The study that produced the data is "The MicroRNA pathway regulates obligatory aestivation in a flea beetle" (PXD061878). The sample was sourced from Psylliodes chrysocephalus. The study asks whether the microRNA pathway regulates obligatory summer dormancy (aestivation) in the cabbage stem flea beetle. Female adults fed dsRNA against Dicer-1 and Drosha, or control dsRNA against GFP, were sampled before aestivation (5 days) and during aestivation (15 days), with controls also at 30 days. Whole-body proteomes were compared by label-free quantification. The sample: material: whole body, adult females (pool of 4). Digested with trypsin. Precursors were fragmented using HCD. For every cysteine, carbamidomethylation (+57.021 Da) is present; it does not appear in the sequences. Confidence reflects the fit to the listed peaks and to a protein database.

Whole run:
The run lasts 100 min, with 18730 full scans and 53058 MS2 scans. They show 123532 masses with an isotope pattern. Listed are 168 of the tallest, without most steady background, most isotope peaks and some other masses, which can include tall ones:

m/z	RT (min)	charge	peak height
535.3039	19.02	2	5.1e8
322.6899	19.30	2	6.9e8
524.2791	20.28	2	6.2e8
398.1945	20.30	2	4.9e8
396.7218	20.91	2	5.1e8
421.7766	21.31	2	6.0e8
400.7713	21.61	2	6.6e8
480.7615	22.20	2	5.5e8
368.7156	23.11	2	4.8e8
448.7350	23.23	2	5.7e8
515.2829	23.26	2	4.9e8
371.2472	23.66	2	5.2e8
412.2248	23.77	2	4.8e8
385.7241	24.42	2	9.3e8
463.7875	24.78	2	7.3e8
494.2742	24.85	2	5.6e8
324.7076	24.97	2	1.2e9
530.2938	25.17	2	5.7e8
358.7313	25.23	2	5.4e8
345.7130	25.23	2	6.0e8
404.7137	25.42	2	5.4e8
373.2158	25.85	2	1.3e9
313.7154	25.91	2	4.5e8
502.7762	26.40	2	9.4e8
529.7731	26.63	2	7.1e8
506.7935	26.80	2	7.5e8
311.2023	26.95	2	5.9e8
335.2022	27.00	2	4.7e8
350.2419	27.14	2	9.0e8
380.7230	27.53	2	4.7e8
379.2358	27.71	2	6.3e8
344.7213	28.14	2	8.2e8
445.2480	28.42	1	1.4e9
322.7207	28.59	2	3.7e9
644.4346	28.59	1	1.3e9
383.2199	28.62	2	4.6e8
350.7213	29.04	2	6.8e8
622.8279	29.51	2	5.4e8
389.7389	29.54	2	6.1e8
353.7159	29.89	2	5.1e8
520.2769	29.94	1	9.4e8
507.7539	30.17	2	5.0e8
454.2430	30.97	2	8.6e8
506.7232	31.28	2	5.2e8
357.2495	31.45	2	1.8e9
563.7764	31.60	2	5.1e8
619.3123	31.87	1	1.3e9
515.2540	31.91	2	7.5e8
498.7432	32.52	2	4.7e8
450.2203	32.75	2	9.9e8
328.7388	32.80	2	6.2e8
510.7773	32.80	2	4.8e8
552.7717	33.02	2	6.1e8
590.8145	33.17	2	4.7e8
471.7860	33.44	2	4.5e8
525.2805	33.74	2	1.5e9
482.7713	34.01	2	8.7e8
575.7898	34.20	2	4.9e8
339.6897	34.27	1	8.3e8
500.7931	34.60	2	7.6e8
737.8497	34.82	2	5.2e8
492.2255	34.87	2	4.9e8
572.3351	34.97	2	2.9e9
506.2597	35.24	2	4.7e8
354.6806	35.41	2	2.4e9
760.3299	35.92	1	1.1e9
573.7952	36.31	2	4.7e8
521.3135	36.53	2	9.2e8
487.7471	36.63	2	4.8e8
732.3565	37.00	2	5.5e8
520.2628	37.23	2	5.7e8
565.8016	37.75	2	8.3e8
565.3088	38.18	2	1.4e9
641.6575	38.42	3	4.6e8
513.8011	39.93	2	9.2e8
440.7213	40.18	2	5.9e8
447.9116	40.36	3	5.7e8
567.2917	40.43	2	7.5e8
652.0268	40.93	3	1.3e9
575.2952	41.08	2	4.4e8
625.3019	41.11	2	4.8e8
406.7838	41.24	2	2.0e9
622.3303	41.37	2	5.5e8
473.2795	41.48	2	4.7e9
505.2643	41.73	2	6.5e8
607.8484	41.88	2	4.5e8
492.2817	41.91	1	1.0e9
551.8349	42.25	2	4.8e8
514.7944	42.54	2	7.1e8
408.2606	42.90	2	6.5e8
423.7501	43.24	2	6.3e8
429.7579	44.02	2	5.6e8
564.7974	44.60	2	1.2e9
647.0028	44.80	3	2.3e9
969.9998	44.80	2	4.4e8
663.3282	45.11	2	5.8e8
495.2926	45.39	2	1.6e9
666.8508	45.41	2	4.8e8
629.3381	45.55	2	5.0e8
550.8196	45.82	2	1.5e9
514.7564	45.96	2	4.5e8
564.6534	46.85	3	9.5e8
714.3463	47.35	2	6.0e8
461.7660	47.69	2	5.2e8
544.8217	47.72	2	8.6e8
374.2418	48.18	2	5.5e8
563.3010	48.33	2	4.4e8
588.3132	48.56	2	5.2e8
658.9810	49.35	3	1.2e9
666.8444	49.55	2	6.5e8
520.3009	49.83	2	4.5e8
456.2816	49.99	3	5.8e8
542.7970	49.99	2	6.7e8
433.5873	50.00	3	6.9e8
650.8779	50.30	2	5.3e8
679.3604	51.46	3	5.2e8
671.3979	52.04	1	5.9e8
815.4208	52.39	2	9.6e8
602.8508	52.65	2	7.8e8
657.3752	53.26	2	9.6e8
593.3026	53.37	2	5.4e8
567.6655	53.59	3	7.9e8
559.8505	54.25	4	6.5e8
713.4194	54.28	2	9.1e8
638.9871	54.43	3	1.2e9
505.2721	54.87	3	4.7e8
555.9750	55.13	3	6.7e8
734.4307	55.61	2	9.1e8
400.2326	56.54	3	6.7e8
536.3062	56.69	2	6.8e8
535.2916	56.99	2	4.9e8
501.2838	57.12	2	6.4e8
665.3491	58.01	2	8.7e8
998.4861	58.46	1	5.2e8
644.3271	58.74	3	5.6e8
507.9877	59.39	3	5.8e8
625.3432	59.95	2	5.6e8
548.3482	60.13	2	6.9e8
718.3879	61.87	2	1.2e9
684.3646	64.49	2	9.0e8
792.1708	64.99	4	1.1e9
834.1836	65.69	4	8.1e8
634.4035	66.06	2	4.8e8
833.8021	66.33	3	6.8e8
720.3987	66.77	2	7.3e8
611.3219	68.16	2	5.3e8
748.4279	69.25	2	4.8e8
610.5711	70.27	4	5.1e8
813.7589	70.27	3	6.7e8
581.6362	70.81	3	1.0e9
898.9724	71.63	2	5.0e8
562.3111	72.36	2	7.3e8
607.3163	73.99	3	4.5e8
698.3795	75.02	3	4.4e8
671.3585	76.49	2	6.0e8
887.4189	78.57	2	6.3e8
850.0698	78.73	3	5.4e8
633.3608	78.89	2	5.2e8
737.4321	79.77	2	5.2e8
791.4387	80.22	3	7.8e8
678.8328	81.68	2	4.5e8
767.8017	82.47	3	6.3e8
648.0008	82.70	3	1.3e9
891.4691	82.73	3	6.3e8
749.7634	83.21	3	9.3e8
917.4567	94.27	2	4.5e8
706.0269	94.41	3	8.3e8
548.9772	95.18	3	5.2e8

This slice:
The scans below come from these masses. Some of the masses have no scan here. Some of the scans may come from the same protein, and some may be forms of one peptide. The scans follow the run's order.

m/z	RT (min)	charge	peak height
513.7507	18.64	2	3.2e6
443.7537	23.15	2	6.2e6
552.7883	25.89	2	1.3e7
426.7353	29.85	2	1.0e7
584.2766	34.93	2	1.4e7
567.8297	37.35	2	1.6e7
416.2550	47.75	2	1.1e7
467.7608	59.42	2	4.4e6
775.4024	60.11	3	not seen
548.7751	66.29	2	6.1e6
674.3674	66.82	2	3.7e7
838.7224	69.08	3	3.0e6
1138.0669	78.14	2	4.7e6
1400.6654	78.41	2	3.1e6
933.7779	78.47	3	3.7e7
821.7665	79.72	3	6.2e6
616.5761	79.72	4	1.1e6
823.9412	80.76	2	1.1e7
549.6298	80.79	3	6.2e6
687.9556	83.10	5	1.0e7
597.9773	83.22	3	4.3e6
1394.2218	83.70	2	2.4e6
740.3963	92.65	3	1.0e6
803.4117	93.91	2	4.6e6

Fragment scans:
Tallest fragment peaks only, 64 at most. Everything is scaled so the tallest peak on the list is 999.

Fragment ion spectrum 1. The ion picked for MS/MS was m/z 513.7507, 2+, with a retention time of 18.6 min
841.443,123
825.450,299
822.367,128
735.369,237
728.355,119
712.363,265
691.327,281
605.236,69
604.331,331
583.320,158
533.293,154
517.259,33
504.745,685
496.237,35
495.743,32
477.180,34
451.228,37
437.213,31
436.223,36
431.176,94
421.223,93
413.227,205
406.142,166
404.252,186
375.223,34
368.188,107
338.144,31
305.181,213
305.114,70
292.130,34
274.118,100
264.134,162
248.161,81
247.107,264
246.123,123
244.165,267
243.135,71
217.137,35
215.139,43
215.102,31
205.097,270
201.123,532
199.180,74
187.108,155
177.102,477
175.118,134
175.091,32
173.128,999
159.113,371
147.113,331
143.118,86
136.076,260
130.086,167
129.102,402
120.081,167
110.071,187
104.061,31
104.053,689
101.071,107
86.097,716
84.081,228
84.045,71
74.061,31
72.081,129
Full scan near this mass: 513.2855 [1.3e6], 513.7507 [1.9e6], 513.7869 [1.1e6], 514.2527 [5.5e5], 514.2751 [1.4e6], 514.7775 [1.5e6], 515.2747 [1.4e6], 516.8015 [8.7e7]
Assignments:
* 147.113 = y1 +K
* 248.161 = y2 +T
* 305.181 = y3 +G
* 404.252 = y4 +V
* 533.293 = y5 +E
* 604.331 = y6 +A
* 735.369 = y7 +M
* 368.188 = y7++
* 292.130 = b2 +QY
* 129.102 = y1-H2O
* 130.086 = y1-NH3
* 274.118 = b2-H2O
* 406.142 = b3-NH3
* 477.180 = b4-NH3
* 605.236 = b5-H2O
* 101.071 = a1
* 264.134 = a2
* 504.745 = precursor-H2O++
* 72.081 = imm V
* 74.061 = imm T
* 84.045 = imm E-H2O
* 84.081 = imm K-NH3
* 104.053 = imm M
* 136.076 = imm Y
Match: QYMAEVGTK
Certainty: confident, 99%
Alternative assignments: none close

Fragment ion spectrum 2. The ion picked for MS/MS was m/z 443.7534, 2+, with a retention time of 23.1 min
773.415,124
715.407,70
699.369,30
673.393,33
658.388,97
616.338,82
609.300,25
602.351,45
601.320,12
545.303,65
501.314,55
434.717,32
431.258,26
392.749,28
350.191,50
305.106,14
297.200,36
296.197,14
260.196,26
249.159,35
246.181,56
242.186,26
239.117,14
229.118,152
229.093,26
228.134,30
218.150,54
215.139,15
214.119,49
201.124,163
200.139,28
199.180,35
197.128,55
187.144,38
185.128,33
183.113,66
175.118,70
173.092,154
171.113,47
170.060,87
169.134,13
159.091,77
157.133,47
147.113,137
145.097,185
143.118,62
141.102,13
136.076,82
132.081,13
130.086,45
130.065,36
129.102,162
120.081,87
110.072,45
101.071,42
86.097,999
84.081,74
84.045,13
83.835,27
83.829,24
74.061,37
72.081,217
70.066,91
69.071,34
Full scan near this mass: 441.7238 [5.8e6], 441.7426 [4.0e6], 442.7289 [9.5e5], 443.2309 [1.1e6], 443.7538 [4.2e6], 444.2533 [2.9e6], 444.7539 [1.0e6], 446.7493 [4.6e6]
Assignments:
* 147.113 = y1 +K
* 218.150 = y2 +A
* 431.258 = y4 +NV
* 545.303 = y5 +N
* 658.388 = y6 +I
* 773.415 = y7 +D
* 229.118 = b2 +ID
* 129.102 = y1-H2O
* 130.086 = y1-NH3
* 200.139 = y2-H2O
* 201.124 = a2
* 143.118 = internal VA-CO
* 171.113 = internal VA
* 214.119 = internal NV
* 228.134 = internal IN
* 229.093 = internal NN
* 72.081 = imm V
* 84.081 = imm K-NH3
* 86.097 = imm L/I
Match: IDINNVAK
Certainty: confident, 99%
Alternative assignments: none close

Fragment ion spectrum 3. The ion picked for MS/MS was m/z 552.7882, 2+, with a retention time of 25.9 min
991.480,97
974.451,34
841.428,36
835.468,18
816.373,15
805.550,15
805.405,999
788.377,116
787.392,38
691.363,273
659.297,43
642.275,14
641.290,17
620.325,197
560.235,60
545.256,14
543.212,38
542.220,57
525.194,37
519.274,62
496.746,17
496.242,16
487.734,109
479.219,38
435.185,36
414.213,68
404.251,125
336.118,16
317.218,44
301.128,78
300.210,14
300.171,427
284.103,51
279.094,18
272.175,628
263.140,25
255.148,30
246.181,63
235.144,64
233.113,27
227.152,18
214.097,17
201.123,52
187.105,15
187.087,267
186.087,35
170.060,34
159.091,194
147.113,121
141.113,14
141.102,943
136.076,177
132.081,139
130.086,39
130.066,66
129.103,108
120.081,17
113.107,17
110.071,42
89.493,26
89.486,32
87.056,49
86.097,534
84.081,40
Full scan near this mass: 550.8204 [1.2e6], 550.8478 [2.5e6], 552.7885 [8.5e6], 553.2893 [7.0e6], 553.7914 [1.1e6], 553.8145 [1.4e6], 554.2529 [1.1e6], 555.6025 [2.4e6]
Assignments:
* 147.113 = y1 +K
* 246.181 = y2 +V
* 317.218 = y3 +A
* 404.251 = y4 +S
* 519.274 = y5 +D
* 620.325 = y6 +T
* 691.363 = y7 +A
* 805.405 = y8 +N
* 991.480 = y9 +W
* 496.242 = y9++
* 300.171 = b2 +LW
* 414.213 = b3 +N
* 129.103 = y1-H2O
* 130.086 = y1-NH3
* 787.392 = y8-H2O
* 788.377 = y8-NH3
* 974.451 = y9-NH3
* 487.734 = y9-NH3++
* 272.175 = a2
* 186.087 = internal NA
* 301.128 = internal WN
* 84.081 = imm K-NH3
* 86.097 = imm L/I
* 87.056 = imm N
* 159.091 = imm W
* 496.746 = y9++ isotope
Match: LWNATDSAVK
Certainty: confident, 99%
Alternative assignments: none close

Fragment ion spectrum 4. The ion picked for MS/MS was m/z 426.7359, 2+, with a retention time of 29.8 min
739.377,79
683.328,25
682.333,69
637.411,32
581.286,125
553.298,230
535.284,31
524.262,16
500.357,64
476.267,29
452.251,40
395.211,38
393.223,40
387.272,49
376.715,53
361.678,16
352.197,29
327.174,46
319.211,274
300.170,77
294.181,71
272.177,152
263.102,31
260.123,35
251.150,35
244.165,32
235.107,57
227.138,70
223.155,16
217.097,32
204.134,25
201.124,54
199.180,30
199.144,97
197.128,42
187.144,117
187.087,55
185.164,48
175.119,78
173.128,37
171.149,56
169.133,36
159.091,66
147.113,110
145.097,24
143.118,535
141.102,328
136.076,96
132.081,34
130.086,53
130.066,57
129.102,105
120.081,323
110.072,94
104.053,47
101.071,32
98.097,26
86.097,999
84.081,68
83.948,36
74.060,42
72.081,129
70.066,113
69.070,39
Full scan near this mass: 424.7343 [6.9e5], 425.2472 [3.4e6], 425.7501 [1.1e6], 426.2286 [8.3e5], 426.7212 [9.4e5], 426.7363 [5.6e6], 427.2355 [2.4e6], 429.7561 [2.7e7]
Assignments:
* 147.113 = y1 +K
* 294.181 = y2 +F
* 452.251 = y4 +GT
* 553.298 = y5 +T
* 739.377 = y6 +W
* 300.170 = b2 +IW
* 129.102 = y1-H2O
* 130.086 = y1-NH3
* 535.284 = y5-H2O
* 361.678 = y6-NH3++
* 272.177 = a2
* 260.123 = internal TGT
* 74.060 = imm T
* 84.081 = imm K-NH3
* 86.097 = imm L/I
* 120.081 = imm F
* 159.091 = imm W
Match: IWTGTFK
Certainty: probable, 85%
Alternative assignments: none close

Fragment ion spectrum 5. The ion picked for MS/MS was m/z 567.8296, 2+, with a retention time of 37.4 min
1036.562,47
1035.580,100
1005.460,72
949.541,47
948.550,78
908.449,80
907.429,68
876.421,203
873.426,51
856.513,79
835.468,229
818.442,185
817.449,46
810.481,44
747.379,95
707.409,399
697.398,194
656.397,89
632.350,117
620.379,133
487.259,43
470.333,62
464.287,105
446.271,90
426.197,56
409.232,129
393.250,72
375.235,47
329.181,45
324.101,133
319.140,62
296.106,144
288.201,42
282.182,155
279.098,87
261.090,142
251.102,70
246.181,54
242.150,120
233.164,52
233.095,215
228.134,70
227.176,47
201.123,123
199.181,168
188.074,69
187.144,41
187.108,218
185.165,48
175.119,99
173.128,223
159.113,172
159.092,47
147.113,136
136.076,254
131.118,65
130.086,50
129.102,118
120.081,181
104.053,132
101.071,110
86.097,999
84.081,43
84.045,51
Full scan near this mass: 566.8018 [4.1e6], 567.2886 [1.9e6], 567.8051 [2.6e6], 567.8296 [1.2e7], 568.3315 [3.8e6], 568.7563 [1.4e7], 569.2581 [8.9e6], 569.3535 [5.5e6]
Assignments:
* 147.113 = y1 +K
* 246.181 = y2 +V
* 393.250 = y3 +F
* 464.287 = y4 +A
* 282.182 = y5++ +V
* 620.379 = y6 +G
* 707.409 = y7 +S
* 835.468 = y8 +Q
* 948.550 = y9 +I
* 1035.580 = y10 +S
* 187.108 = b2 +VS
* 129.102 = y1-H2O
* 130.086 = y1-NH3
* 817.449 = y8-H2O
* 818.442 = y8-NH3
* 409.232 = y8-H2O++
* 159.113 = a2
* 173.128 = internal SI-CO
* 201.123 = internal SI
* 228.134 = internal GVA
* 242.150 = internal IQ
* 329.181 = internal SIQ
* 84.045 = imm Q-NH3
* 84.081 = imm K-NH3
* 86.097 = imm L/I
* 101.071 = imm Q
* 120.081 = imm F
Match: VSIQSGVAFVK
Certainty: confident, 99%
Alternative assignments: none close
Probable second peptide in the scan: MEEDWASLR, 2+, precursor 568.76. Ions: y1 175.119, b2 261.090, y2 288.201, y3 375.235, y4 446.271, y5 632.350, y6 747.379, y7 876.421, y8 1005.460

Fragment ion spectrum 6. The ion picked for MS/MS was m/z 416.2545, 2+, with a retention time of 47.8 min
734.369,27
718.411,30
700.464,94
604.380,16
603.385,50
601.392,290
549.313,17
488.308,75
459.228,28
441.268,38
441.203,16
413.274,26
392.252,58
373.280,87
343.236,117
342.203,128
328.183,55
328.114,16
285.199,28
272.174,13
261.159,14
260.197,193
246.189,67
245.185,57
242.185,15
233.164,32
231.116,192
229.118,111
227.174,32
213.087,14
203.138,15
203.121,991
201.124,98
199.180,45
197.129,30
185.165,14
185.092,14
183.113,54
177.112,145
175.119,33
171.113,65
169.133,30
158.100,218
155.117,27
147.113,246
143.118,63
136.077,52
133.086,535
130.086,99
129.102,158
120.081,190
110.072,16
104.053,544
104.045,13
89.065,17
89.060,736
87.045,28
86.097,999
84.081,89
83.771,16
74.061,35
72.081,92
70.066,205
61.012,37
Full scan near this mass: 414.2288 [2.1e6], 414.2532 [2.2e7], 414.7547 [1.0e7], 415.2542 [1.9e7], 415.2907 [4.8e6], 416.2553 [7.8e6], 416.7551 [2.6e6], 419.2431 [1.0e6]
Assignments:
* 147.113 = y1 +K
* 260.197 = y2 +L
* 373.280 = y3 +I
* 488.308 = y4 +D
* 601.392 = y5 +I
* 700.464 = y6 +V
* 231.116 = b2 +MV
* 459.228 = b4 +ID
* 129.102 = y1-H2O
* 130.086 = y1-NH3
* 242.185 = y2-H2O
* 203.121 = a2
* 199.180 = internal IL-CO
* 201.124 = internal ID-CO
* 227.174 = internal IL
* 229.118 = internal ID
* 342.203 = internal IDI
* 441.268 = internal VIDI
* 72.081 = imm V
* 84.081 = imm K-NH3
* 86.097 = imm L/I
* 104.053 = imm M
Match: MVIDILK
Certainty: confident, 99%
Alternative assignments: none close

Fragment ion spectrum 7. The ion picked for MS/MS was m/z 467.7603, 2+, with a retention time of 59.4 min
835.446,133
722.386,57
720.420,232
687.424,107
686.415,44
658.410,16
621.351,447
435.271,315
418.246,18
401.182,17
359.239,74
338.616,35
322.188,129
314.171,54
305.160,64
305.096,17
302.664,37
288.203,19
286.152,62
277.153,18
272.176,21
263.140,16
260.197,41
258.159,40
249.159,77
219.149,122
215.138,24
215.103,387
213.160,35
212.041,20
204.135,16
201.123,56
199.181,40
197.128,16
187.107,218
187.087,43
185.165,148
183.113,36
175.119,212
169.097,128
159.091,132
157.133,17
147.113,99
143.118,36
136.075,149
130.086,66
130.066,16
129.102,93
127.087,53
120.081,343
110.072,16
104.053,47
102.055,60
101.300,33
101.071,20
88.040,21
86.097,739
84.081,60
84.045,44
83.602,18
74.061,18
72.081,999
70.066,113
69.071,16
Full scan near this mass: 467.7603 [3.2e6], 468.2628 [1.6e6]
Assignments:
* 175.119 = y1 +R
* 322.188 = y2 +F
* 435.271 = y3 +I
* 621.351 = y4 +W
* 720.420 = y5 +V
* 835.446 = y6 +D
* 215.103 = b2 +VD
* 314.171 = b3 +V
* 305.160 = y2-NH3
* 418.246 = y3-NH3
* 302.664 = y4-NH3++
* 187.107 = a2
* 258.159 = internal VW-CO
* 286.152 = internal VW
* 401.182 = internal DVW
* 72.081 = imm V
* 86.097 = imm L/I
* 88.040 = imm D
* 120.081 = imm F
* 159.091 = imm W
Match: VDVWIFR
Certainty: confident, 99%
Alternative assignments: none close

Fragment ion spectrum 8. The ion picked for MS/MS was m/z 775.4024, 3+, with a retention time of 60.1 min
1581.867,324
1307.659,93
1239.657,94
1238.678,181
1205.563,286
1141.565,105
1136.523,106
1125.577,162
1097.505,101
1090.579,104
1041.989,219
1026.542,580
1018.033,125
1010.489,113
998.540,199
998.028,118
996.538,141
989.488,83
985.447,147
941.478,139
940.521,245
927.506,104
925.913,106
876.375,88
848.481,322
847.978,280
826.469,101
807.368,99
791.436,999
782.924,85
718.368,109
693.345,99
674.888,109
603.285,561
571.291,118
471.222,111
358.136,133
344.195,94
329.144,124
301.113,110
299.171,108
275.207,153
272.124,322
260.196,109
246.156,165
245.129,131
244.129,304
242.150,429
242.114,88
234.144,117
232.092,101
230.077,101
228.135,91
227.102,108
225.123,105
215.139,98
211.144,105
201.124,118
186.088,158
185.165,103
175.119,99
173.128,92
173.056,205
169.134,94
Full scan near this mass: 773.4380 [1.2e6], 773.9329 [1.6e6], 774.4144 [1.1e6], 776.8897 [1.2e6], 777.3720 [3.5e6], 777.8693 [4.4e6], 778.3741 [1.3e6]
Assignments: none made
Match: unknown

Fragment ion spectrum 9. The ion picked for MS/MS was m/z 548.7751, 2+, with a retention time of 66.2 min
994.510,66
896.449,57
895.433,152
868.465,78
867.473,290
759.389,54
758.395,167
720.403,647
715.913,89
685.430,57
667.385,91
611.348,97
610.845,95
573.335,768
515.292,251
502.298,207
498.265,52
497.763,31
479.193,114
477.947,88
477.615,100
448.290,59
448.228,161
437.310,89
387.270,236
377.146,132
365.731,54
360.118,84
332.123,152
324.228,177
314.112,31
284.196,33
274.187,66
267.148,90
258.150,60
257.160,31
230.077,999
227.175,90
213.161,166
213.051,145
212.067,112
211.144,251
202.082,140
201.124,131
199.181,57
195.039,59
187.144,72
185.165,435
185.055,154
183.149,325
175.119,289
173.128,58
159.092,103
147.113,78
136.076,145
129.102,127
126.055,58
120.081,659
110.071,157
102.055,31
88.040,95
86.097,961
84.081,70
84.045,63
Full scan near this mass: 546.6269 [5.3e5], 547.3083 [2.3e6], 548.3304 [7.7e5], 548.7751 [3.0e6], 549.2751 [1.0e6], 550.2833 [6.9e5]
Assignments:
* 175.119 = y1 +R
* 274.187 = y2 +V
* 387.270 = y3 +I
* 502.298 = y4 +D
* 573.335 = y5 +A
* 720.403 = y6 +F
* 867.473 = y7 +F
* 230.077 = b2 +DN
* 377.146 = b3 +F
* 257.160 = y2-NH3
* 212.067 = b2-H2O
* 213.051 = b2-NH3
* 360.118 = b3-NH3
* 88.040 = a1
* 202.082 = a2
* 185.165 = internal IV-CO
* 213.161 = internal IV
* 86.097 = imm L/I
* 120.081 = imm F
Match: DNFFADIVR
Certainty: confident, 99%
Alternative assignments: none close

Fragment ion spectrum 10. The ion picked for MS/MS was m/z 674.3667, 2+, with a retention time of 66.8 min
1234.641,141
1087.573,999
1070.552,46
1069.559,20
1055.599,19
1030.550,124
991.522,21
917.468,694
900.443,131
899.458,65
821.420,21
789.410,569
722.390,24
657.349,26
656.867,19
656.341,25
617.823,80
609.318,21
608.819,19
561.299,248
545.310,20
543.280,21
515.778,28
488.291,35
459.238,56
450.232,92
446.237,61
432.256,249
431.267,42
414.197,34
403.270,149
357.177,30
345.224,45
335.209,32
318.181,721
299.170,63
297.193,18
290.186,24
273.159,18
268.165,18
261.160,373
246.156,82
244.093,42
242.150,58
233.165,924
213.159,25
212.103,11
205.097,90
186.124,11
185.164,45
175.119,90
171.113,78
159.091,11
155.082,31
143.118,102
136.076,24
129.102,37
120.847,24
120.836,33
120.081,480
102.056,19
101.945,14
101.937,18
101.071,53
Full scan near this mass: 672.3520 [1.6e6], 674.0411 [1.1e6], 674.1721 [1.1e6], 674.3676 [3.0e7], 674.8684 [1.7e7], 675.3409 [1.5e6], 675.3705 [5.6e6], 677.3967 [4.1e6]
Assignments:
* 175.119 = y1 +R
* 246.156 = y2 +A
* 345.224 = y3 +V
* 432.256 = y4 +S
* 561.299 = y5 +E
* 789.410 = y7 +DL
* 917.468 = y8 +Q
* 459.238 = y8++
* 1030.550 = y9 +L
* 515.778 = y9++
* 1087.573 = y10 +G
* 1234.641 = y11 +F
* 617.823 = y11++
* 261.160 = b2 +IF
* 318.181 = b3 +G
* 431.267 = b4 +L
* 657.349 = y6-NH3
* 900.443 = y8-NH3
* 450.232 = y8-H2O++
* 1069.559 = y10-H2O
* 1070.552 = y10-NH3
* 608.819 = y11-H2O++
* 656.341 = b6-H2O
* 899.458 = b8-NH3
* 233.165 = a2
* 290.186 = a3
* 403.270 = a4
* 143.118 = internal GL-CO
* 171.113 = internal GL
* 205.097 = internal FG
* 242.150 = internal LQ
* 244.093 = internal QD
* 299.170 = internal GLQ
* 357.177 = internal LQD
* 414.197 = internal GLQD
* 446.237 = internal FGLQ
* 101.071 = imm Q
* 102.056 = imm E
* 120.081 = imm F
* 609.318 = y11-H2O++ isotope
Match: IFGLQDLESVAR
Certainty: confident, 99%
Alternative assignments: none close

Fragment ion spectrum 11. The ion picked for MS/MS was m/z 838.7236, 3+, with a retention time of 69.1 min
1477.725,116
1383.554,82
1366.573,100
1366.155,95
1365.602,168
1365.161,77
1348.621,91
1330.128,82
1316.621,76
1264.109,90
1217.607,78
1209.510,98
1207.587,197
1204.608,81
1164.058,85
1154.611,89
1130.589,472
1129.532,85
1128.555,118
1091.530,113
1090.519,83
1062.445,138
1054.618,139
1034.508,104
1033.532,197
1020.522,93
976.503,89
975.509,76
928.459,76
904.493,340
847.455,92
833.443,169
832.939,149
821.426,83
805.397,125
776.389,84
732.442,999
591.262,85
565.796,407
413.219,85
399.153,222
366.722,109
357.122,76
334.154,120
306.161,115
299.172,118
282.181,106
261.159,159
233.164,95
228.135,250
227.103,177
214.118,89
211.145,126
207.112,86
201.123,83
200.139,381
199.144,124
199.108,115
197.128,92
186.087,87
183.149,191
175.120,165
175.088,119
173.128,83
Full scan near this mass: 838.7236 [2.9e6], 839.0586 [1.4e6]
Assignments:
* 175.120 = y1 +R
* 732.442 = y6
* 366.722 = y6++
* 847.455 = y7 +D
* 904.493 = y8 +G
* 1033.532 = y9 +E
* 1130.589 = y10 +P
* 565.796 = y10++
* 1217.607 = y11 +S
* 1090.519 = y20++
* 334.154 = b2 +FW
* 1062.445 = b9
* 1209.510 = b10 +F
* 1383.554 = b12 +SS
* 1366.573 = b12-NH3
* 306.161 = a2
* 399.153 = internal PEGD
Match: FWDAQHGGYFSSPEGDPSILFR picked at isotope +1
Certainty: probable, 90%
Alternative assignments: none close

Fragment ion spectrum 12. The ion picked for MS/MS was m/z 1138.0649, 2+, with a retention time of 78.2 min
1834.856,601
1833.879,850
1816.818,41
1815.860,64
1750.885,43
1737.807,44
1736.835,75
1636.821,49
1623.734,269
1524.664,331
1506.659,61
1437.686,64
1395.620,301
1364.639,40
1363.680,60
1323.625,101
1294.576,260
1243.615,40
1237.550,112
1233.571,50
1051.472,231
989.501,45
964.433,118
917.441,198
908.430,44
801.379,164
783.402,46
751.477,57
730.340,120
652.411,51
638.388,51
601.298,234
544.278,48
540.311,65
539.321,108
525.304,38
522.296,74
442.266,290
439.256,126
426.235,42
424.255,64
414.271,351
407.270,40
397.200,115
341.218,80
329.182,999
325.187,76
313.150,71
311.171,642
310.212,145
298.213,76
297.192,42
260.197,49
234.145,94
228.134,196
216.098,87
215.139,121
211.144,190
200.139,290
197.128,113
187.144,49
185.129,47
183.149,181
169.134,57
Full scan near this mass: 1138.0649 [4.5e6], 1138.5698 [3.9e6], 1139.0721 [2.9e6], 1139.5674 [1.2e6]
Assignments:
* 234.145 = y2 +SK
* 544.278 = y4 +FY
* 601.298 = y5 +G
* 730.340 = y6 +E
* 801.379 = y7 +A
* 964.433 = y8 +Y
* 1051.472 = y9 +S
* 1237.550 = y10 +W
* 1294.576 = y11 +G
* 1395.620 = y12 +T
* 1524.664 = y13 +E
* 1623.734 = y14 +V
* 1736.835 = y15 +I
* 1833.879 = y16 +P
* 917.441 = y16++
* 215.139 = b2 +IT
* 329.182 = b3 +N
* 442.266 = b4 +L
* 539.321 = b5 +P
* 652.411 = b6 +I
* 751.477 = b7 +V
* 1506.659 = y13-H2O
* 1815.860 = y16-H2O
* 908.430 = y16-H2O++
* 197.128 = b2-H2O
* 311.171 = b3-H2O
* 424.255 = b4-H2O
* 522.296 = b5-NH3
* 187.144 = a2
* 414.271 = a4
* 183.149 = internal LP-CO
* 200.139 = internal NL-CO
* 211.144 = internal LP
* 216.098 = internal TN
* 228.134 = internal NL
* 310.212 = internal PIV
* 325.187 = internal NLP
* 426.235 = internal TNLP
* 439.256 = internal PIVE
Match: ITNLPIVETGWSYAEGFYSK
Certainty: confident, 99%
Alternative assignments: none close

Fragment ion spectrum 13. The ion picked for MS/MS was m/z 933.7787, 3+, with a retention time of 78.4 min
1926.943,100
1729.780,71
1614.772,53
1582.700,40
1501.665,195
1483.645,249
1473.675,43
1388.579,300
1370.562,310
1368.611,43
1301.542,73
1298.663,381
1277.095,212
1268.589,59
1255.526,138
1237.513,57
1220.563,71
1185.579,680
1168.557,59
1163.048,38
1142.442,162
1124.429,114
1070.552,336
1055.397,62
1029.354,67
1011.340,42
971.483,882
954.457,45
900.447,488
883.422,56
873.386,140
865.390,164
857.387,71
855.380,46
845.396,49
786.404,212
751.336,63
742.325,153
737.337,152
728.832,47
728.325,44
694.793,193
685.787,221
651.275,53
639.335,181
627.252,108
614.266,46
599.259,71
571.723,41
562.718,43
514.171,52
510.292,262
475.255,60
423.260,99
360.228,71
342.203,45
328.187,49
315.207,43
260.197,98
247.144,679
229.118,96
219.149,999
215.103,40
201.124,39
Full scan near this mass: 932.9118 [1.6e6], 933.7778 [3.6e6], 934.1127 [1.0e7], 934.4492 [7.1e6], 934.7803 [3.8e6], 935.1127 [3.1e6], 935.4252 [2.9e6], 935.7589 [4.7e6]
Assignments:
* 260.197 = y2 +LK
* 423.260 = y3 +Y
* 510.292 = y4 +S
* 639.335 = y5 +E
* 786.404 = y6 +F
* 900.447 = y7 +N
* 971.483 = y8 +A
* 1070.552 = y9 +V
* 1185.579 = y10 +D
* 1298.663 = y11 +L
* 1926.943 = y17
* 1163.048 = y20++ +CTH
* 1220.563 = y21++ +D
* 1277.095 = y22++ +I
* 247.144 = b2 +FV
* 360.228 = b3 +I
* 475.255 = b4 +D
* 873.386 = b7 +CTH
* 1301.542 = b11
* 651.275 = b11++
* 1388.579 = b12 +S
* 694.793 = b12++
* 1501.665 = b13 +I
* 751.336 = b13++
* 1729.780 = b15 +LD
* 865.390 = b15++
* 883.422 = y7-NH3
* 954.457 = y8-NH3
* 1168.557 = y10-NH3
* 1268.589 = y22-NH3++
* 855.380 = b7-H2O
* 1370.562 = b12-H2O
* 685.787 = b12-H2O++
* 1483.645 = b13-H2O
* 742.325 = b13-H2O++
* 219.149 = a2
* 845.396 = a7
* 1473.675 = a13
* 201.124 = internal SI
* 215.103 = internal DV
* 229.118 = internal ID
* 328.187 = internal VID
* 342.203 = internal ILD
* 514.171 = internal DCTH
Match: FVIDCTHPSEDSILDVANFESYLK
Certainty: confident, 99%
Alternative assignments: none close

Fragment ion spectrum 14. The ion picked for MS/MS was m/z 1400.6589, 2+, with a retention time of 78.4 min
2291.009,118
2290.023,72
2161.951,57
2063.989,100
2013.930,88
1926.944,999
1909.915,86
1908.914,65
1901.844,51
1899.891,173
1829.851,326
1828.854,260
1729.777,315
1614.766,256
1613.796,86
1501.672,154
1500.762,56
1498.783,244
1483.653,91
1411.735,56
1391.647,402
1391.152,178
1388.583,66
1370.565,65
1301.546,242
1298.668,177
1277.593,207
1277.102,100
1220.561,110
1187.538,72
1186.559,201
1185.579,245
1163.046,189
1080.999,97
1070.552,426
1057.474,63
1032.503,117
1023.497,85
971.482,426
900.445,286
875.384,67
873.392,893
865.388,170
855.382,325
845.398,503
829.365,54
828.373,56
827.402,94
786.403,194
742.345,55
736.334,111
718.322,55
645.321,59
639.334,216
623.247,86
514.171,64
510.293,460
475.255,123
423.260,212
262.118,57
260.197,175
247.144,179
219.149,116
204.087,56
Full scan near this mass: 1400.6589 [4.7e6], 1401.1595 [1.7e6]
Assignments:
* 260.197 = y2 +LK
* 423.260 = y3 +Y
* 510.293 = y4 +S
* 639.334 = y5 +E
* 786.403 = y6 +F
* 900.445 = y7 +N
* 971.482 = y8 +A
* 1070.552 = y9 +V
* 1185.579 = y10 +D
* 1298.668 = y11 +L
* 1411.735 = y12 +I
* 1498.783 = y13 +S
* 1613.796 = y14 +D
* 1926.944 = y17 +PSE
* 2063.989 = y18 +H
* 1032.503 = y18++
* 1163.046 = y20++ +CT
* 1220.561 = y21++ +D
* 1277.102 = y22++ +I
* 247.144 = b2 +FV
* 475.255 = b4 +ID
* 736.334 = b6 +CT
* 873.392 = b7 +H
* 1057.474 = b9 +PS
* 1301.546 = b11 +ED
* 1388.583 = b12 +S
* 1501.672 = b13 +I
* 1614.766 = b14 +L
* 1729.777 = b15 +D
* 865.388 = b15++
* 1828.854 = b16 +V
* 1899.891 = b17 +A
* 2013.930 = b18 +N
* 1080.999 = b19++ +F
* 2290.023 = b20 +E
* 1908.914 = y17-H2O
* 1909.915 = y17-NH3
* 1023.497 = y18-H2O++
* 718.322 = b6-H2O
* 855.382 = b7-H2O
* 1370.565 = b12-H2O
* 1483.653 = b13-H2O
* 219.149 = a2
* 845.398 = a7
* 1391.152 = precursor-H2O++
* 1391.647 = precursor-NH3++
* 262.118 = internal NF
* 514.171 = internal DCTH
* 1277.593 = y22++ isotope
* 1829.851 = b16 isotope
* 2291.009 = b20 isotope
Match: FVIDCTHPSEDSILDVANFESYLK picked at isotope +1
Certainty: confident, 99%
Alternative assignments: none close

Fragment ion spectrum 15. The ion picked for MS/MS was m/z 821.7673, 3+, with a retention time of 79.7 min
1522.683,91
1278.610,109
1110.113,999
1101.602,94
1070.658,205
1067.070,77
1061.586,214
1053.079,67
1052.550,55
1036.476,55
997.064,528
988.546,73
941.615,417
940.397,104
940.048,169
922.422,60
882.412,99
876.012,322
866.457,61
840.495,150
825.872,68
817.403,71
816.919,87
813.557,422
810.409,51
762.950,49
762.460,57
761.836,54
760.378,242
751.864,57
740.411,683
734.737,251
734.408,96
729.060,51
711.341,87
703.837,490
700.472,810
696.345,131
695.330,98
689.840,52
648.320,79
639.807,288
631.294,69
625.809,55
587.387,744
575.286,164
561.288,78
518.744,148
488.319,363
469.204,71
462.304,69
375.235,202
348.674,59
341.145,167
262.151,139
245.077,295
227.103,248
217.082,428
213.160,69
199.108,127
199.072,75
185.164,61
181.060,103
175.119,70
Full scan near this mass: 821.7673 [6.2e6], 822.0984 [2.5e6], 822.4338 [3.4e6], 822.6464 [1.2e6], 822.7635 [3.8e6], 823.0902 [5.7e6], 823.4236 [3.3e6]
Assignments:
* 175.119 = y1 +R
* 262.151 = y2 +S
* 375.235 = y3 +L
* 488.319 = y4 +L
* 587.387 = y5 +V
* 700.472 = y6 +I
* 813.557 = y7 +L
* 941.615 = y8 +Q
* 1070.658 = y9 +E
* 840.495 = y14++
* 876.012 = y15++ +A
* 940.048 = y16++ +Q
* 997.064 = y17++ +N
* 1061.586 = y18++ +E
* 1110.113 = y19++ +P
* 740.411 = y19+++
* 245.077 = b2 +DE
* 1522.683 = b13
* 761.836 = b13++
* 825.872 = b14++ +Q
* 882.412 = b15++ +L
* 462.304 = y8-H2O++
* 988.546 = y17-NH3++
* 1053.079 = y18-NH3++
* 1101.602 = y19-NH3++
* 217.082 = a2
* 185.164 = internal IV-CO
* 199.108 = internal EP-CO
* 213.160 = internal IV
* 227.103 = internal EP
* 341.145 = internal PEN
* 469.204 = internal PENQ
* 696.345 = internal PENQAR
Match: DEPENQARPENLEQLIVLLSR
Certainty: confident, 99%
Alternative assignments: none close

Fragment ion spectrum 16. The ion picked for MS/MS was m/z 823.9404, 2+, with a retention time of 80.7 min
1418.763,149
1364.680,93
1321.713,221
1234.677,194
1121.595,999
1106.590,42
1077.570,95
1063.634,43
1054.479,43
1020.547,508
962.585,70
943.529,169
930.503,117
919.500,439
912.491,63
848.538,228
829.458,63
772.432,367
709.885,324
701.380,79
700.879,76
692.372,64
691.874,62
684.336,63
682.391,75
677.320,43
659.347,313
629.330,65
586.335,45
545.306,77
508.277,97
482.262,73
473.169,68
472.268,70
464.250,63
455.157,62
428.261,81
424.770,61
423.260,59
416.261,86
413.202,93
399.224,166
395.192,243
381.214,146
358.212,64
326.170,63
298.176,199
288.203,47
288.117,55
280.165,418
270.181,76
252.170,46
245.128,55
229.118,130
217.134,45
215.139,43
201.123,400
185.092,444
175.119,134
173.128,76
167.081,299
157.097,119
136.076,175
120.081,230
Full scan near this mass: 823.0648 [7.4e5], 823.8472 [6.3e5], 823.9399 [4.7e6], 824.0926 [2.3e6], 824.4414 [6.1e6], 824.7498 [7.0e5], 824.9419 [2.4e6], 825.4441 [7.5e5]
Assignments:
* 175.119 = y1 +R
* 288.203 = y2 +L
* 416.261 = y3 +Q
* 545.306 = y4 +E
* 659.347 = y5 +N
* 772.432 = y6 +I
* 919.500 = y7 +F
* 1020.547 = y8 +T
* 1121.595 = y9 +T
* 1234.677 = y10 +I
* 1321.713 = y11 +S
* 1418.763 = y12 +P
* 709.885 = y12++
* 229.118 = b2 +DL
* 326.170 = b3 +P
* 413.202 = b4 +S
* 700.879 = y12-H2O++
* 395.192 = b4-H2O
* 508.277 = b5-H2O
* 201.123 = a2
* 298.176 = a3
* 157.097 = internal PS-CO
* 167.081 = internal PS-H2O
* 185.092 = internal PS
* 215.139 = internal IT
* 399.224 = internal PSIT
* 120.081 = imm F
* 701.380 = y12-H2O++ isotope
Match: DLPSITTFINEQLR
Certainty: confident, 99%
Alternative assignments: none close

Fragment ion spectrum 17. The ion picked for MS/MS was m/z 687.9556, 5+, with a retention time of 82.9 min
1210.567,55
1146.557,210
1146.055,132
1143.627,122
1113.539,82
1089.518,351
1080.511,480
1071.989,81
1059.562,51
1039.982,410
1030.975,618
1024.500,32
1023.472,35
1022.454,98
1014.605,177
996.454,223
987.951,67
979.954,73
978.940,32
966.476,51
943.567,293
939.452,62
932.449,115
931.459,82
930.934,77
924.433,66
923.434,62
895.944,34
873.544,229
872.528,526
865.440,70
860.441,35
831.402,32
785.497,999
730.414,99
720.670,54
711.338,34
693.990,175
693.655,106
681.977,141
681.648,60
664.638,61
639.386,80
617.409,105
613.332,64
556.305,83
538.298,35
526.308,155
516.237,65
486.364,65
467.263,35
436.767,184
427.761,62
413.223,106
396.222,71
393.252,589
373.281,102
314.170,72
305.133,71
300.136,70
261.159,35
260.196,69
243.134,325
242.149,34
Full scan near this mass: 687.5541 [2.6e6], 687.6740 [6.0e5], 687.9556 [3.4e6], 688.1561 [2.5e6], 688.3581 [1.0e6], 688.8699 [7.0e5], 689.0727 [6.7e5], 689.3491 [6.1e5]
Assignments:
* 260.196 = y2 +LK
* 373.281 = y3 +L
* 486.364 = y4 +I
* 617.409 = y5 +M
* 785.497 = y7 +PA
* 393.252 = y7++
* 872.528 = y8 +S
* 436.767 = y8++
* 943.567 = y9 +A
* 1014.605 = y10 +A
* 1143.627 = y11 +E
* 516.237 = b5
* 932.449 = b17++
* 996.454 = b18++ +Q
* 664.638 = b18+++
* 1039.982 = b19++ +S
* 693.655 = b19+++
* 1089.518 = b20++ +V
* 1146.055 = b21++ +L
* 1210.567 = b22++ +E
* 427.761 = y8-H2O++
* 711.338 = b13-H2O++
* 923.434 = b17-H2O++
* 987.951 = b18-NH3++
* 1030.975 = b19-H2O++
* 1080.511 = b20-H2O++
* 243.134 = internal LE
* 300.136 = internal PAM
* 314.170 = internal LEA
* 413.223 = internal PAMI
* 526.308 = internal PAMIL
* 639.386 = internal PAMILL
* 693.990 = b19+++ isotope
* 1146.557 = b21++ isotope
Match: NSNSLIHWTLDSAEHSAQSVLEAASPAMILLK picked at isotope +2
Certainty: probable, 90%
Alternative assignments: none close

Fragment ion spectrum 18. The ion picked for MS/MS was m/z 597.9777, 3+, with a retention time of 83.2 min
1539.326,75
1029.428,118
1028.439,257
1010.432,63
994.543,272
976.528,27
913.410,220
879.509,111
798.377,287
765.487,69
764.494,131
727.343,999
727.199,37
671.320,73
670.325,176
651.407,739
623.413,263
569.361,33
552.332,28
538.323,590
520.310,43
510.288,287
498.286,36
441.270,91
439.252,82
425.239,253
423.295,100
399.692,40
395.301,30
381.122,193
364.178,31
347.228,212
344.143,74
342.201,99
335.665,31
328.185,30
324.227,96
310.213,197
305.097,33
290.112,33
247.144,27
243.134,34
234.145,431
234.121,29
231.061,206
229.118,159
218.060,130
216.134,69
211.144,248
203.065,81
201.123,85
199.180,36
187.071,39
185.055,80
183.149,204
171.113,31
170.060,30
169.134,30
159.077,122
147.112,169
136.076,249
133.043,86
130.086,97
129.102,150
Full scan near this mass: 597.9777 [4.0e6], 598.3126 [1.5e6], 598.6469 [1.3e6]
Assignments:
* 147.112 = y1 +K
* 234.145 = y2 +S
* 347.228 = y3 +L
* 510.288 = y4 +Y
* 670.325 = y5 +C
* 335.665 = y5++
* 727.343 = y6 +G
* 364.178 = y6++
* 798.377 = y7 +A
* 399.692 = y7++
* 913.410 = y8 +D
* 1028.439 = y9 +D
* 211.144 = b2 +LP
* 324.227 = b3 +I
* 423.295 = b4 +V
* 538.323 = b5 +D
* 651.407 = b6 +L
* 764.494 = b7 +L
* 879.509 = b8 +D
* 994.543 = b9 +D
* 129.102 = y1-H2O
* 130.086 = y1-NH3
* 216.134 = y2-H2O
* 1010.432 = y9-H2O
* 520.310 = b5-H2O
* 976.528 = b9-H2O
* 183.149 = a2
* 395.301 = a4
* 623.413 = a6
* 159.077 = internal DA-CO
* 187.071 = internal DA
* 201.123 = internal LS
* 203.065 = internal DD-CO
* 218.060 = internal GC
* 229.118 = internal DL
* 231.061 = internal DD
* 310.213 = internal PIV
* 328.185 = internal IVD
* 342.201 = internal DLL
* 344.143 = internal LDD
* 381.122 = internal GCY
* 425.239 = internal PIVD
* 441.270 = internal IVDL
* 133.043 = imm C(cam)
* 136.076 = imm Y
Match: LPIVDLLDDAGCYLSK
Certainty: confident, 99%
Alternative assignments: none close

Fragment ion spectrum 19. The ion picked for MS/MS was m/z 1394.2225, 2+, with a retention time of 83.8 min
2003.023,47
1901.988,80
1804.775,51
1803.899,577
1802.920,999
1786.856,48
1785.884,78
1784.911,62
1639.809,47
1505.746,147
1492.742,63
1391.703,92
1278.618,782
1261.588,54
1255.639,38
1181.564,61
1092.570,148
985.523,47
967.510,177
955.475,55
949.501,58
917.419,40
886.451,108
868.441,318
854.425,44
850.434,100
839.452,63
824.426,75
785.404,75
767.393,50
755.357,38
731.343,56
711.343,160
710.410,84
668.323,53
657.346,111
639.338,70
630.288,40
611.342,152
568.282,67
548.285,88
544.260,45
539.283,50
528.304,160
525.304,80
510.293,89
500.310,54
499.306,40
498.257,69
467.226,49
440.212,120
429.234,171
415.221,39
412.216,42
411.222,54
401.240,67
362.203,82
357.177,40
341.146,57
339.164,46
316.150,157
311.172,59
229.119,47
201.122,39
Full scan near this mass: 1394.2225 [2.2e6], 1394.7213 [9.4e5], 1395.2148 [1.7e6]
Assignments:
* 362.203 = y3 +NTK
* 548.285 = y4 +W
* 711.343 = y5 +Y
* 824.426 = y6 +I
* 955.475 = y7 +M
* 1181.564 = y9 +PE
* 1278.618 = y10 +P
* 1391.703 = y11 +L
* 1505.746 = y12 +N
* 1802.920 = y15 +PSI
* 1901.988 = y16 +V
* 2003.023 = y17 +T
* 201.122 = b2 +SL
* 316.150 = b3 +D
* 429.234 = b4 +I
* 528.304 = b5 +V
* 657.346 = b6 +E
* 785.404 = b7 +Q
* 886.451 = b8 +T
* 985.523 = b9 +V
* 1261.588 = y10-NH3
* 1784.911 = y15-H2O
* 1785.884 = y15-NH3
* 411.222 = b4-H2O
* 510.293 = b5-H2O
* 639.338 = b6-H2O
* 767.393 = b7-H2O
* 868.441 = b8-H2O
* 967.510 = b9-H2O
* 401.240 = a4
* 500.310 = a5
* 229.119 = internal LD
* 339.164 = internal VEQ-H2O
* 357.177 = internal VEQ
* 412.216 = internal PSIN
* 525.304 = internal PSINL
* 568.282 = internal PPEMI
* 731.343 = internal PPEMIY
Match: SLDIVEQTVPSINLPPEMIYWNTK
Certainty: confident, 99%
Alternative assignments: none close

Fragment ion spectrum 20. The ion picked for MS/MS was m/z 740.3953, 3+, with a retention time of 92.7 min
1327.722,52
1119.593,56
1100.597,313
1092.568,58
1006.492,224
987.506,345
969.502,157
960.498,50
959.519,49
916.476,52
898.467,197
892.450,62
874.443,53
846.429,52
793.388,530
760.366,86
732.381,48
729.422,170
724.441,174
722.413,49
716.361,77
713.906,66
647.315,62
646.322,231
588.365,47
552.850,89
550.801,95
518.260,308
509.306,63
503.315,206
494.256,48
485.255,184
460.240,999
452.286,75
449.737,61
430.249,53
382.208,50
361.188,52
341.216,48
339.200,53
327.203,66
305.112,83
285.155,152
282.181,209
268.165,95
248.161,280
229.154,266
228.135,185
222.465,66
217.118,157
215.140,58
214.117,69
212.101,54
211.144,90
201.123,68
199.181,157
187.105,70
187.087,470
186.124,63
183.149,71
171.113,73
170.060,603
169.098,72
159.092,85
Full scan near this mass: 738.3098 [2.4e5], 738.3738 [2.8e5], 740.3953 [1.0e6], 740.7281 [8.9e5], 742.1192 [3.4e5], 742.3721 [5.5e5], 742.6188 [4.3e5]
Assignments:
* 248.161 = y2 +TK
* 460.240 = y4 +PD
* 646.322 = y5 +W
* 793.388 = y6 +F
* 892.450 = y7 +V
* 1006.492 = y8 +N
* 1119.593 = y9 +I
* 211.144 = b2 +IP
* 716.361 = b7
* 916.476 = b9 +LS
* 987.506 = b10 +A
* 1100.597 = b11 +L
* 1327.722 = b13 +IN
* 874.443 = y7-H2O
* 898.467 = b9-H2O
* 969.502 = b10-H2O
* 183.149 = a2
* 959.519 = a10
* 171.113 = internal GL
* 186.124 = internal NV-CO
* 201.123 = internal LS
* 214.117 = internal NV
* 228.135 = internal IN
* 327.203 = internal INV
* 341.216 = internal LIN
* 361.188 = internal NVF
* 159.092 = imm W
Match: IPYVGEGLSALINVFWPDTK
Certainty: confident, 99%
Alternative assignments: none close

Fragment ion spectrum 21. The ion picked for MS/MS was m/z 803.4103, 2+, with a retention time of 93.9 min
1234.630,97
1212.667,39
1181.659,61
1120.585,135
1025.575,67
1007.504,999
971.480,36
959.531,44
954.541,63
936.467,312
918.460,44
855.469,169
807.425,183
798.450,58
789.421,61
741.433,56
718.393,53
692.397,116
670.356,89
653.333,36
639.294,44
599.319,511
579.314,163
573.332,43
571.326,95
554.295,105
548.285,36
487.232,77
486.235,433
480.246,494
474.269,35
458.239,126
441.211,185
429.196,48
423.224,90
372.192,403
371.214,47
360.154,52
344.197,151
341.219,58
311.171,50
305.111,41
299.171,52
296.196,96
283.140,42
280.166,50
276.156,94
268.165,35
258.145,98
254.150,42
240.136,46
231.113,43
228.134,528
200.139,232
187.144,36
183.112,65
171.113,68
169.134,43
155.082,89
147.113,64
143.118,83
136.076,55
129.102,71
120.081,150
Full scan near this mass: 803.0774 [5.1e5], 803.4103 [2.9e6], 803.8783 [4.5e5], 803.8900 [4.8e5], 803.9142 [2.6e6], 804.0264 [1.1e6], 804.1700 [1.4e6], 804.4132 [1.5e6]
Assignments:
* 147.113 = y1 +K
* 276.156 = y2 +E
* 423.224 = y3 +F
* 480.246 = y4 +G
* 579.314 = y5 +V
* 692.397 = y6 +L
* 807.425 = y7 +D
* 936.467 = y8 +E
* 1007.504 = y9 +A
* 1120.585 = y10 +I
* 1234.630 = y11 +N
* 372.192 = b3 +[Gln->pyro-Glu]-QFI
* 486.235 = b4 +N
* 599.319 = b5 +I
* 670.356 = b6 +A
* 129.102 = y1-H2O
* 258.145 = y2-H2O
* 789.421 = y7-H2O
* 918.460 = y8-H2O
* 653.333 = b6-NH3
* 231.113 = a2
* 344.197 = a3
* 458.239 = a4
* 571.326 = a5
* 200.139 = internal IN-CO
* 228.134 = internal IN
* 299.171 = internal NIA
* 341.219 = internal INI
* 429.196 = internal IAED
* 120.081 = imm F
Match: [Gln->pyro-Glu]-QFINIAEDLVGFEK
Certainty: confident, 99%
Alternative assignments: none close

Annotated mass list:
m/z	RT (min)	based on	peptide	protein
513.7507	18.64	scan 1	QYMAEVGTK	Lipid storage droplets surface-binding protein 1 (A0A9P0D0J3)
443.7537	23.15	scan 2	IDINNVAK	Pesticidal crystal protein domain-containing protein (A0A9P0D2R2)
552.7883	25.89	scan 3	LWNATDSAVK	Lipid storage droplets surface-binding protein 1 (A0A9P0D0J3)
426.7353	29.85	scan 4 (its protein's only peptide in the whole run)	IWTGTFK	Transglutaminase-like domain-containing protein (A0A9P0CZB0) (rests on one peptide)
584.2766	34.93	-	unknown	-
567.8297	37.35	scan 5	VSIQSGVAFVK	Thioredoxin domain-containing protein (A0A9P0CJM9)
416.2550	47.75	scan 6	MVIDILK	isoleucine--tRNA ligase (A0A9P0GEB1)
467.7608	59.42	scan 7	VDVWIFR	Pesticidal crystal protein domain-containing protein (A0A9P0D2R2)
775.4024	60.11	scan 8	unknown	-
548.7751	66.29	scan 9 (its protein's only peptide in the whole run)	DNFFADIVR	Spermatogenesis-associated protein 20-like TRX domain-containing protein (A0A9P0CKQ5) (rests on one peptide)
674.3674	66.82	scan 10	IFGLQDLESVAR	Lipid storage droplets surface-binding protein 1 (A0A9P0D0J3)
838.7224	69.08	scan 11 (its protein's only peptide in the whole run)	FWDAQHGGYFSSPEGDPSILFR picked at isotope +1	Spermatogenesis-associated protein 20-like TRX domain-containing protein (A0A9P0CKQ5) (rests on one peptide)
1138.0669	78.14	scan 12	ITNLPIVETGWSYAEGFYSK	Lipid storage droplets surface-binding protein 1 (A0A9P0D0J3)
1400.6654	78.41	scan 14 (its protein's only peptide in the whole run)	FVIDCTHPSEDSILDVANFESYLK picked at isotope +1	Large ribosomal subunit protein eL22 (A0A9P0D4H6) (rests on one peptide)
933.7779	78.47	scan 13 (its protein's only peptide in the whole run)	FVIDCTHPSEDSILDVANFESYLK	Large ribosomal subunit protein eL22 (A0A9P0D4H6) (rests on one peptide)
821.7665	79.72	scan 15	DEPENQARPENLEQLIVLLSR	Lipid storage droplets surface-binding protein 1 (A0A9P0D0J3)
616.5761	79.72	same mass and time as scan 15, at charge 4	DEPENQARPENLEQLIVLLSR	Lipid storage droplets surface-binding protein 1 (A0A9P0D0J3)
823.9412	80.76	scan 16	DLPSITTFINEQLR	Thioredoxin domain-containing protein (A0A9P0CJM9)
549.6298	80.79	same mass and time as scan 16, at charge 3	DLPSITTFINEQLR	Thioredoxin domain-containing protein (A0A9P0CJM9)
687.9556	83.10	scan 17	NSNSLIHWTLDSAEHSAQSVLEAASPAMILLK picked at isotope +2	Lipid storage droplets surface-binding protein 1 (A0A9P0D0J3)
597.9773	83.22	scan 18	LPIVDLLDDAGCYLSK	isoleucine--tRNA ligase (A0A9P0GEB1)
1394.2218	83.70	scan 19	SLDIVEQTVPSINLPPEMIYWNTK	Lipid storage droplets surface-binding protein 1 (A0A9P0D0J3)
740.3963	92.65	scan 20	IPYVGEGLSALINVFWPDTK	Pesticidal crystal protein domain-containing protein (A0A9P0D2R2)
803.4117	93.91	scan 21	[Gln->pyro-Glu]-QFINIAEDLVGFEK	Pesticidal crystal protein domain-containing protein (A0A9P0D2R2)

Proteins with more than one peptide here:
- Scans 1, 3, 10, 12, 15, 17 and 19: 7 peptides of Lipid storage droplets surface-binding protein 1 (PSYICH_LOCUS9764, A0A9P0D0J3). These scans cover residues 54-85, 88-119, 132-164, 302-322 and 357-366 of its 451 residues.
- Scans 2, 7, 20 and 21: 4 peptides of Pesticidal crystal protein domain-containing protein (PSYICH_LOCUS13153, A0A9P0D2R2). These scans cover residues 119-126, 136-155, 212-225 and 399-405 of its 520 residues.
- Scans 5 and 16: 2 peptides of Thioredoxin domain-containing protein (PSYICH_LOCUS3055, A0A9P0CJM9). These scans cover residues 120-133 and 285-295 of its 385 residues.
- Scans 6 and 18: 2 peptides of isoleucine--tRNA ligase (PSYICH_LOCUS12270, A0A9P0GEB1). These scans cover residues 372-387 and 404-410 of its 952 residues.
- Scans 9 and 11: 2 peptides of Spermatogenesis-associated protein 20-like TRX domain-containing protein (PSYICH_LOCUS1759, A0A9P0CKQ5). These scans cover residues 374-382 and 627-648 of its 809 residues.